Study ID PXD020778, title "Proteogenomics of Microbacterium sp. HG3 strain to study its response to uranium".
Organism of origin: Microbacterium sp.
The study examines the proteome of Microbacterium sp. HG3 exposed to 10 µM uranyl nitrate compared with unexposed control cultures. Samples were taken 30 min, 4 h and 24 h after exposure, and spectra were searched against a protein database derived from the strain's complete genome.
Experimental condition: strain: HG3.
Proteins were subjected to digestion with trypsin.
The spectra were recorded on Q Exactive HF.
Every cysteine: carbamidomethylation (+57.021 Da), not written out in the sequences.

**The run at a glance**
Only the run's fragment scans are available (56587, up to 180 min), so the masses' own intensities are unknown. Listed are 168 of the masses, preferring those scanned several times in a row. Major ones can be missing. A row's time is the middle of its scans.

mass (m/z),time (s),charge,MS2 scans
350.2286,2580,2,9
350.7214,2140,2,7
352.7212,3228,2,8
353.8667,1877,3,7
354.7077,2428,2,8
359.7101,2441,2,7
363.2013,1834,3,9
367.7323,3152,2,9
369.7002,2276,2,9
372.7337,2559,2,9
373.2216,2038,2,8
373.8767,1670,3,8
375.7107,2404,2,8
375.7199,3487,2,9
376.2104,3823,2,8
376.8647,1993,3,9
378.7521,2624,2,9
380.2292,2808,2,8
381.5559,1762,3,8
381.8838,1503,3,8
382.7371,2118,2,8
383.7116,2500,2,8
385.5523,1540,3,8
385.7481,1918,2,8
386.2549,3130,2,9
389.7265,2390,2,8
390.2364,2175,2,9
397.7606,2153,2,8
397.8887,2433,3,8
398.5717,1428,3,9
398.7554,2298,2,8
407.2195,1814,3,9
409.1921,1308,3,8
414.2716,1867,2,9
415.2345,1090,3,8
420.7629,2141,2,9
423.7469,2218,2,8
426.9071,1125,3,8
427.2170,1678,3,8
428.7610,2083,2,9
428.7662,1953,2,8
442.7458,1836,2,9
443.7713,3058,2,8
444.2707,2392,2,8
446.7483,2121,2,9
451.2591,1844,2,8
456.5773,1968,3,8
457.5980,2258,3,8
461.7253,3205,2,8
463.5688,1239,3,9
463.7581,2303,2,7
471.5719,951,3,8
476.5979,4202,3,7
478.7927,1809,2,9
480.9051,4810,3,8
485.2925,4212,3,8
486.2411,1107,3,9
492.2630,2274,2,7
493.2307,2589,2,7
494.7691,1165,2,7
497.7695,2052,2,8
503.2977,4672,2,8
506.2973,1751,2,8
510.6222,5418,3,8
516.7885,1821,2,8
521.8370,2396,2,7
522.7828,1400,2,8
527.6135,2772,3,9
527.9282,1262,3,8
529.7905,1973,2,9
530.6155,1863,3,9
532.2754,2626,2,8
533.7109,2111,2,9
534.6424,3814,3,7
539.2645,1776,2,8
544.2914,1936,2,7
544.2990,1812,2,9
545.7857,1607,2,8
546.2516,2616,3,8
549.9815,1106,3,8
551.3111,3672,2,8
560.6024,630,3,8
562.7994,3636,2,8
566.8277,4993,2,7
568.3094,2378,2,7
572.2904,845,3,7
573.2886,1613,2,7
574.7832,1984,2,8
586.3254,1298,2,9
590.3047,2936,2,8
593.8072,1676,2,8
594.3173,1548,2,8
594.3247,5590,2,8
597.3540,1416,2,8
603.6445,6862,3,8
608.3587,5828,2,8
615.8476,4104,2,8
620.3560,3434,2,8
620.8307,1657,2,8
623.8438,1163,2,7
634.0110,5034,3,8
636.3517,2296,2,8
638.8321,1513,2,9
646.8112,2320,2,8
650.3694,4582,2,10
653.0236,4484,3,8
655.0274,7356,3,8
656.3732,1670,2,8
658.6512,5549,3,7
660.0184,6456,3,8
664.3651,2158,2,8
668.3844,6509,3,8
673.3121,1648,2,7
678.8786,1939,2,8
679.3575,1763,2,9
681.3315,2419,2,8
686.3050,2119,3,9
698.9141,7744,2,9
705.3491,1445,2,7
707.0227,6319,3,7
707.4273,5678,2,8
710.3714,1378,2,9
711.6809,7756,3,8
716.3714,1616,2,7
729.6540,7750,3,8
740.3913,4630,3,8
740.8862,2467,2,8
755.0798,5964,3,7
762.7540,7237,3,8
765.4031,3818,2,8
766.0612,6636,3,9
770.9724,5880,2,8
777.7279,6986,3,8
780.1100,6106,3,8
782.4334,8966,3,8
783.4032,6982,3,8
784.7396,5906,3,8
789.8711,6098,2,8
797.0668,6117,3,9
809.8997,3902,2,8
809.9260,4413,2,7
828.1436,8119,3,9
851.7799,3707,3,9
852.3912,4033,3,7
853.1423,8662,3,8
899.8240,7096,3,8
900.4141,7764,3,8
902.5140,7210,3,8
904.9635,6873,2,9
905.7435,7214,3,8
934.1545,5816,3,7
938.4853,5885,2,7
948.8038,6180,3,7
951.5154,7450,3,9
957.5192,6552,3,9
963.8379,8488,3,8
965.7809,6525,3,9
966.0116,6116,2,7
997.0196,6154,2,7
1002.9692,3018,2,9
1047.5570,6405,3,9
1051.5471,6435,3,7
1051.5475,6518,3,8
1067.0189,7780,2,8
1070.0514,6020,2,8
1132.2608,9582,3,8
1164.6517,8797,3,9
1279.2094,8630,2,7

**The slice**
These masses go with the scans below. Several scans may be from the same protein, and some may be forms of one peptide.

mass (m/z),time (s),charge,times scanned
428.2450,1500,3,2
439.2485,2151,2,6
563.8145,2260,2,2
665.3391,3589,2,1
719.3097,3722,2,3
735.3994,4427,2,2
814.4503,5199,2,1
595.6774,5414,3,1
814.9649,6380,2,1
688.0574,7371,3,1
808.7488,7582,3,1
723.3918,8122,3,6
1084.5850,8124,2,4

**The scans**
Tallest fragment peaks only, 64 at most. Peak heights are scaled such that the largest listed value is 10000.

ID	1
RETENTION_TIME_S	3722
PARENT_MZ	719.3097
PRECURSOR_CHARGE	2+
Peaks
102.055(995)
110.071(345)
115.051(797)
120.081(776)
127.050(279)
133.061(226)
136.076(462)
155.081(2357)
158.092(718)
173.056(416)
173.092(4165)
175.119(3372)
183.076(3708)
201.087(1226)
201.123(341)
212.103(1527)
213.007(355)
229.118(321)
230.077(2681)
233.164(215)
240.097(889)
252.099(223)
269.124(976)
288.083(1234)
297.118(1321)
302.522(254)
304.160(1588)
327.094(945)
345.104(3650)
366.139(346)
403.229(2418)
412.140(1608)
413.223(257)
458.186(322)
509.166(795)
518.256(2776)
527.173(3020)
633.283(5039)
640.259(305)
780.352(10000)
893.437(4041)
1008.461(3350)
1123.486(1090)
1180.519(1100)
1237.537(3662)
Peak labels:
y1	175.119
y2	304.160
y3	403.229
y4	518.256
y5	633.283
y6	780.352
y7	893.437
y8	1008.461
y9	1123.486
y10	1180.519
y11	1237.537
b2	201.087
y1-17	158.092
b2-18	183.076
b3-18	240.097
b4-18	297.118
b6-18	527.173
b7-18	640.259
a1	102.055
a2	173.092
internal GG	115.051
internal GD	173.056
internal DL-28	201.123
internal DL	229.118
internal GGD	230.077
internal GDD	288.083
internal GGDD	345.104
F immonium	120.081
Best match: EAGGDDLFDDVER (very high)

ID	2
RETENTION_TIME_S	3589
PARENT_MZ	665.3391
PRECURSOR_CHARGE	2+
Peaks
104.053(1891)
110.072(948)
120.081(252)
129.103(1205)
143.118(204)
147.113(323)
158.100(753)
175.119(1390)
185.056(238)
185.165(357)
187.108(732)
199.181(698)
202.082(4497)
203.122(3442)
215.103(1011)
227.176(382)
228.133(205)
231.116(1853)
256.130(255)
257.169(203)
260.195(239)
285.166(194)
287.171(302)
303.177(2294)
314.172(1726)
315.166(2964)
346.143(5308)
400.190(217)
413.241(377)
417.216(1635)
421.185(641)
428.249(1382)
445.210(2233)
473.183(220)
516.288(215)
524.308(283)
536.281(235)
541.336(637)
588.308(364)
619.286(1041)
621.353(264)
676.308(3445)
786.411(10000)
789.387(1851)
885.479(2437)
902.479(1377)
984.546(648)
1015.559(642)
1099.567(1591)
Peak labels:
y1	175.119
y3	303.177
y6	588.308
y8	786.411
y9	885.479
y10	984.546
y11	1099.567
b2	231.116
b3	346.143
b4	445.210
y3-18	285.166
y4-18	400.190
a2	203.122
a4	417.216
internal VD-28	187.108
internal VD	215.103
internal PTG	256.130
internal VDV	314.172
internal VDVV	413.241
M immonium	104.053
Best match: MVDVVPTGLDGAR (high)
From: Mechanosensitive ion channel (F6W70_07940, A0AAD4A017, Microbacterium maritypicum)

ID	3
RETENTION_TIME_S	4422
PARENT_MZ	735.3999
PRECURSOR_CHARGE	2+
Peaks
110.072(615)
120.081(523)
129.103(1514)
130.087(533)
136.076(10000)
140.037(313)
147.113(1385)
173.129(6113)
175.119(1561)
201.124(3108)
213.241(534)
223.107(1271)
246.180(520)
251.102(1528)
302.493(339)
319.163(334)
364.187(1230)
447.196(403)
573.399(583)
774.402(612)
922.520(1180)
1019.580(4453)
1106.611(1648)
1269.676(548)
Peak labels:
y1	147.113
y2	246.180
y5	573.399
y8	922.520
y9	1019.580
y10	1106.611
y11	1269.676
b2	201.124
b3	364.187
y1-18	129.103
y1-17	130.087
a2	173.129
internal YS-28	223.107
internal YS	251.102
Y immonium	136.076
Best match: SLYSPGYETLLVK (very high)
From: Mandelate racemase/muconate lactonizing enzyme family protein (NMQ05_06040, A0ACD4B9G3, Microbacterium maritypicum)

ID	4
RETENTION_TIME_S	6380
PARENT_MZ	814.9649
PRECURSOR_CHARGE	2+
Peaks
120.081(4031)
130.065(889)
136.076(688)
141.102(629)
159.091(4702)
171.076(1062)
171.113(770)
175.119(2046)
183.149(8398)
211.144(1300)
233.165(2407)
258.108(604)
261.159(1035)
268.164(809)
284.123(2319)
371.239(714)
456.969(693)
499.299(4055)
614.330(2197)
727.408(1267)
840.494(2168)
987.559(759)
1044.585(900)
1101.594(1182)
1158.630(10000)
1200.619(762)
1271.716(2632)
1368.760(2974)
Peak labels:
y1	175.119
y3	371.239
y5	499.299
y6	614.330
y7	727.408
y8	840.494
y9	987.559
y10	1044.585
y11	1101.594
y12	1158.630
y13	1271.716
y14	1368.760
b2	261.159
a2	233.165
internal LG	171.113
internal PL-28	183.149
internal PL	211.144
internal PLG	268.164
F immonium	120.081
Best match: LFPLGGGFLIDGAPVR (very high)
From: DUF3097 domain-containing protein (F6W70_06235, A0AAD3X494, Microbacterium maritypicum)

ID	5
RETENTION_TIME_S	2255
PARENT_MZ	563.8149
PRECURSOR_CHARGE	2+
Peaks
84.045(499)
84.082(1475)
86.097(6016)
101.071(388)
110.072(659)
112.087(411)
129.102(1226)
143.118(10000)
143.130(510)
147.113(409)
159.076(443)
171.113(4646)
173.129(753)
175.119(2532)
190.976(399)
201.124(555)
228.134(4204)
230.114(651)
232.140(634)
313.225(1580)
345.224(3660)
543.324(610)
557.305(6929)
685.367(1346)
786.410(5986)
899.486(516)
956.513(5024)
Peak labels:
y1	175.119
y2	232.140
y3	345.224
y5	557.305
y6	685.367
y7	786.410
y9	956.513
b2	171.113
b3	228.134
a2	143.118
internal TQ	230.114
Q-17 immonium	84.045
L/I immonium	86.097
Q immonium	101.071
R-17 immonium	112.087
Best match: AVGLTQPDIGR (low) / AVGITQPDIGR (low)
These differ only by I and L, which have the same mass.
From: Mandelate racemase/muconate lactonizing enzyme family protein (NMQ05_06040, A0ACD4B9G3, Microbacterium maritypicum)

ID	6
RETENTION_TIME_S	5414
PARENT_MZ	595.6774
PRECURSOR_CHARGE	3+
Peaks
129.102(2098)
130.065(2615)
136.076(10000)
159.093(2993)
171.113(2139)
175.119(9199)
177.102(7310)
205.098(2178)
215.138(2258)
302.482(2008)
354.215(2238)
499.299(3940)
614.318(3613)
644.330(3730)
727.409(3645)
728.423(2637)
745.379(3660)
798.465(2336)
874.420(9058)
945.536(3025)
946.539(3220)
Compared with scan 4, the neutral mass is about 156.10 Da heavier. Shared peaks include that scan's y1, y5, y6 and y7.
Peak labels:
y1	175.119
y5	499.299
y6	614.318
y7	727.409
b8	798.465
b9	945.536
y3-17	354.215
b9 iso1	946.539
Best match: RLFPLGGGFLIDGAPVR (high)
From: DUF3097 domain-containing protein (F6W70_06235, A0AAD3X494, Microbacterium maritypicum)

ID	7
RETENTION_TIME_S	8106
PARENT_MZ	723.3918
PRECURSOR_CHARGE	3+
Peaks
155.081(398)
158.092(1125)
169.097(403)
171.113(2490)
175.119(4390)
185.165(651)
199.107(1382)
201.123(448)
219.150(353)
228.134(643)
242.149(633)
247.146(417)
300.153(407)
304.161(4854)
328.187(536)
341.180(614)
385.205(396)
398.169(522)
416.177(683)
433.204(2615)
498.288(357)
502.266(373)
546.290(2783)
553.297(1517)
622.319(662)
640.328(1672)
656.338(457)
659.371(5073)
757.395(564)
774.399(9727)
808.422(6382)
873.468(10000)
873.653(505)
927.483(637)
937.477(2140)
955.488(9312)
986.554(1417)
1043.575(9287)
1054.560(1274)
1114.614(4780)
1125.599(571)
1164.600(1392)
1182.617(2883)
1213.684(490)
Peak labels:
y1	175.119
y2	304.161
y3	433.204
y4	546.290
y5	659.371
y6	774.399
y7	873.468
y8	986.554
y9	1043.575
y10	1114.614
y11	1213.684
b2	199.107
b3	300.153
b6	553.297
b7	640.328
b9	808.422
b10	955.488
b11	1054.560
b12	1125.599
b13	1182.617
y1-17	158.092
y3-17	416.177
b7-18	622.319
b10-18	937.477
b13-18	1164.600
a2	171.113
internal PG	155.081
internal PA	169.097
internal FV-28	219.150
internal VAG	228.134
internal AGI	242.149
internal FV	247.146
internal IVD	328.187
internal PGVS	341.180
Best match: TPTPGVSPAFVAGIVDLIEER (very high)

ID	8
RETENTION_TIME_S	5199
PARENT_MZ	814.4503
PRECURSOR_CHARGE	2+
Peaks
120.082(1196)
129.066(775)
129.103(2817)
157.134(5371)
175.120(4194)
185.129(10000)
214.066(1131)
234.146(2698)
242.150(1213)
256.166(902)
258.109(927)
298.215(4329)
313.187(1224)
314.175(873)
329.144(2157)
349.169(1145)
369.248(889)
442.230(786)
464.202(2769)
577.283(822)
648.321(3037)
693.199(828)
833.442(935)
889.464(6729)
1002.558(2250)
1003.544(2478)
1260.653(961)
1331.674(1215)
Peak labels:
y2	234.146
y3	349.169
y4	464.202
y5	577.283
y6	648.321
y9	889.464
y10	1002.558
b2	185.129
b3	298.215
b4	369.248
y1-18	129.103
a2	157.134
internal GA	129.066
internal QI	242.150
internal ALA	256.166
internal EQ	258.109
internal GAIA	313.187
internal AEQ	329.144
internal LAEQ	442.230
Best match: LALAEQIGAIAIDDSK (very high)

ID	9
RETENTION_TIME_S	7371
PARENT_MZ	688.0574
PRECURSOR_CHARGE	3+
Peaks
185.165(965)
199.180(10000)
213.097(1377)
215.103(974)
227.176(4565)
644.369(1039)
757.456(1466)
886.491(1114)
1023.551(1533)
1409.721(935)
Peak labels:
y6	644.369
y7	757.456
y8	886.491
y9	1023.551
y13	1409.721
b2	227.176
a2	199.180
internal VD	215.103
Best match: LLVDVLSEGLHELGTLTPR (high)

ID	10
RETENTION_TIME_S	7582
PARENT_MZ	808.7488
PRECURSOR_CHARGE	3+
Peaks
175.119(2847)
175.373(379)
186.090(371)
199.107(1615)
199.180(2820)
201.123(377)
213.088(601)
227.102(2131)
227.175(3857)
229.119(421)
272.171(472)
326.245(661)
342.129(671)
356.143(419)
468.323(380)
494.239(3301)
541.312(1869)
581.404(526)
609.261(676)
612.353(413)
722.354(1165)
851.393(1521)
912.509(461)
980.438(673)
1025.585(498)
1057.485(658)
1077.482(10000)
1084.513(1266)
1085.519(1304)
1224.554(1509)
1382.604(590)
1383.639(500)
Peak labels:
y1	175.119
y4	494.239
y5	609.261
y6	722.354
y7	851.393
y8	980.438
y9	1077.482
y10	1224.554
y12	1382.604
b2	227.175
a2	199.180
internal PE-28	199.107
internal LS	201.123
internal PE	227.102
internal LD	229.119
internal PEE	356.143
Best match: LLLAALDSELSAFPEELDGFDR isolated at M+3 (high)
From: Nucleoside phosphorylase (F6W70_13165, A0AAD3X2L2, Microbacterium maritypicum)

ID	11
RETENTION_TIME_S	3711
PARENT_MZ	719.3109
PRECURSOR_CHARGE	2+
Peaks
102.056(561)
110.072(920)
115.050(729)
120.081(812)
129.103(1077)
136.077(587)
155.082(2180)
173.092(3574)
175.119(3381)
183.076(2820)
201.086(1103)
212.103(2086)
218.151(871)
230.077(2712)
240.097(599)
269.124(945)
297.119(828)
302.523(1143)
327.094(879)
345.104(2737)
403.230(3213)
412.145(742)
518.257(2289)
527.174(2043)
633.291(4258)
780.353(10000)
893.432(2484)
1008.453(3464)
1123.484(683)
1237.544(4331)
Same precursor as scan 1 and at about the same time. Shared peaks include scan 1's y3, y4, y5, y6, y7, y8, y9 and y11.
Peak labels:
y1	175.119
y3	403.230
y4	518.257
y5	633.291
y6	780.353
y7	893.432
y8	1008.453
y9	1123.484
y11	1237.544
b2	201.086
b2-18	183.076
b3-18	240.097
b4-18	297.119
b5-18	412.145
b6-18	527.174
a1	102.056
a2	173.092
internal GG	115.050
internal GGD	230.077
internal GGDD	345.104
F immonium	120.081
Best match: EAGGDDLFDDVER (very high)

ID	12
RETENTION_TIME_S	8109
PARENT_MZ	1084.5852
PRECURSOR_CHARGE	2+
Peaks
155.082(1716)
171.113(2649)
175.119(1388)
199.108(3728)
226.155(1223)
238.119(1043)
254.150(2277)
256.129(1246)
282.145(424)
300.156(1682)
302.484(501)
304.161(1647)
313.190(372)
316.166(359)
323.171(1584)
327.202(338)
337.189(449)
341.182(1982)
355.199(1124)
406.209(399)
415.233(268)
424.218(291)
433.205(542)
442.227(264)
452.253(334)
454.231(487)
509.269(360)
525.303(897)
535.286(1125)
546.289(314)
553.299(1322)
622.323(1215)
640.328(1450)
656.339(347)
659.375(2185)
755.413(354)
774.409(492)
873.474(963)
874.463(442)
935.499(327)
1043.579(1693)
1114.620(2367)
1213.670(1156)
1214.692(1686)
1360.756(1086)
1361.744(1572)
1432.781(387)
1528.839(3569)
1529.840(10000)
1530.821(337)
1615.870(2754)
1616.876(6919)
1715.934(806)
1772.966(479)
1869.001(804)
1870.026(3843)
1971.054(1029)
Same neutral mass as scan 7, in a different charge state and at about the same time. Recurring here: scan 7's y3, y4, y5, y6, y7, y9, y10 and y11.
Peak labels:
y1	175.119
y2	304.161
y3	433.205
y4	546.289
y5	659.375
y6	774.409
y7	873.474
y9	1043.579
y10	1114.620
y11	1213.670
y12	1360.756
y14	1528.839
y15	1615.870
y18	1869.001
b2	199.108
b3	300.156
b5	454.231
b6	553.299
b7	640.328
b3-18	282.145
b6-18	535.286
b7-18	622.323
a2	171.113
a6	525.303
internal PG	155.082
internal TPG-18	238.119
internal PGV	254.150
internal TPG	256.129
internal PAF	316.166
internal PGVS	341.182
internal TPGV	355.199
internal PAFV	415.233
internal PTPGV	452.253
internal PGVSPA	509.269
Best match: TPTPGVSPAFVAGIVDLIEER (very high)

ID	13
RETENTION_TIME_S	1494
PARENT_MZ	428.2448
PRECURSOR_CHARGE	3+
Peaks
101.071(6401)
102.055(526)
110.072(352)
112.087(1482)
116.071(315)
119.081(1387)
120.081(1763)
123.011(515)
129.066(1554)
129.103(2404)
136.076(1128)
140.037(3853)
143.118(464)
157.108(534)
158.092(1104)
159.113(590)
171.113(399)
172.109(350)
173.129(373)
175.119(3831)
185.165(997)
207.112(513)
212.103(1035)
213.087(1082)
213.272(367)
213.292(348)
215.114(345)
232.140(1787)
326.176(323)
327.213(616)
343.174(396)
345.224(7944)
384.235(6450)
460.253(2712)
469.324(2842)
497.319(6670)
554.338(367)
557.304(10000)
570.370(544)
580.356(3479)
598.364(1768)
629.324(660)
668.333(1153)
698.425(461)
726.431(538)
Peak labels:
y1	175.119
y2	232.140
y3	345.224
y4	460.253
y5	557.304
b3	327.213
b4	384.235
b5	497.319
b6	598.364
b7	726.431
y1-18	157.108
y1-17	158.092
y2-17	215.114
y6-17	668.333
b6-18	580.356
a5	469.324
a6	570.370
internal AV-28	143.118
internal AV	171.113
internal PD	213.087
Q immonium	101.071
R-17 immonium	112.087
Best match: RAVGLTQPDIGR (low) / RAVGITQPDIGR (low)
These differ only by I and L, which have the same mass.
From: Mandelate racemase/muconate lactonizing enzyme family protein (NMQ05_06040, A0ACD4B9G3, Microbacterium maritypicum)

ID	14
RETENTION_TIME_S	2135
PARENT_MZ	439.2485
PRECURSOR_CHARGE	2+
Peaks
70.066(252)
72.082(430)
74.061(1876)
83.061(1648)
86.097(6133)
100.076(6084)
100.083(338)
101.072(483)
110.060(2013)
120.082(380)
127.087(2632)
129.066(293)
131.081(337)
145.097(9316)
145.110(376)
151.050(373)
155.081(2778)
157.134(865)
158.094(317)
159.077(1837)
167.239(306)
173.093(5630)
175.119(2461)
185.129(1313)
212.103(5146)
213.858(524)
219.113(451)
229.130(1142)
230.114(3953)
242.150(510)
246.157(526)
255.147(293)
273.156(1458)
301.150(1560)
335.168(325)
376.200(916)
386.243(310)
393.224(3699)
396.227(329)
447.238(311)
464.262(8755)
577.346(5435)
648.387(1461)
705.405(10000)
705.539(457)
Peak labels:
y1	175.119
y2	246.157
y3	393.224
y4	464.262
y5	577.346
y6	648.387
y7	705.405
b2	173.093
b3	230.114
b4	301.150
y1-17	158.094
y2-17	229.130
y3-17	376.200
y4-17	447.238
b2-18	155.081
b3-18	212.103
b5-18	396.227
a2	145.097
a4	273.156
internal GA-28	101.072
internal GA	129.066
internal TG-28	131.081
internal AL-28	157.134
internal TG	159.077
internal AL	185.129
internal AF	219.113
internal GAL	242.150
T immonium	74.061
L/I immonium	86.097
F immonium	120.082
Best match: ATGALAFAR (very high)

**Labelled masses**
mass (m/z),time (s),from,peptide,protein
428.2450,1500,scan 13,RAVGLTQPDIGR (I or L uncertain),Mandelate racemase/muconate lactonizing enzyme family protein (A0ACD4B9G3)
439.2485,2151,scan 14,ATGALAFAR,-
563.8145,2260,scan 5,AVGLTQPDIGR (I or L uncertain),Mandelate racemase/muconate lactonizing enzyme family protein (A0ACD4B9G3)
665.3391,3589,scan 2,MVDVVPTGLDGAR,Mechanosensitive ion channel (A0AAD4A017)
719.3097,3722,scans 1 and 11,EAGGDDLFDDVER,-
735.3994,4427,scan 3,SLYSPGYETLLVK,Mandelate racemase/muconate lactonizing enzyme family protein (A0ACD4B9G3)
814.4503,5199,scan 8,LALAEQIGAIAIDDSK,-
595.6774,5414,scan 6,RLFPLGGGFLIDGAPVR,DUF3097 domain-containing protein (A0AAD3X494)
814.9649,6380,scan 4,LFPLGGGFLIDGAPVR,DUF3097 domain-containing protein (A0AAD3X494)
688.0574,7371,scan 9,LLVDVLSEGLHELGTLTPR,-
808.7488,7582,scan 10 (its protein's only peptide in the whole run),LLLAALDSELSAFPEELDGFDR isolated at M+3,Nucleoside phosphorylase (A0AAD3X2L2) (rests on one peptide)
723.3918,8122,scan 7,TPTPGVSPAFVAGIVDLIEER,-
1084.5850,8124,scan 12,TPTPGVSPAFVAGIVDLIEER,-

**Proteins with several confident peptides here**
- Scans 3, 5 and 13: 3 peptides of Mandelate racemase/muconate lactonizing enzyme family protein (NMQ05_06040, A0ACD4B9G3, Microbacterium maritypicum). These scans cover residues 41-53 and 278-289 of its 386 residues.
- Scans 4 and 6: 2 peptides of DUF3097 domain-containing protein (F6W70_06235, A0AAD3X494, Microbacterium maritypicum). These scans cover residues 62-78 of its 279 residues.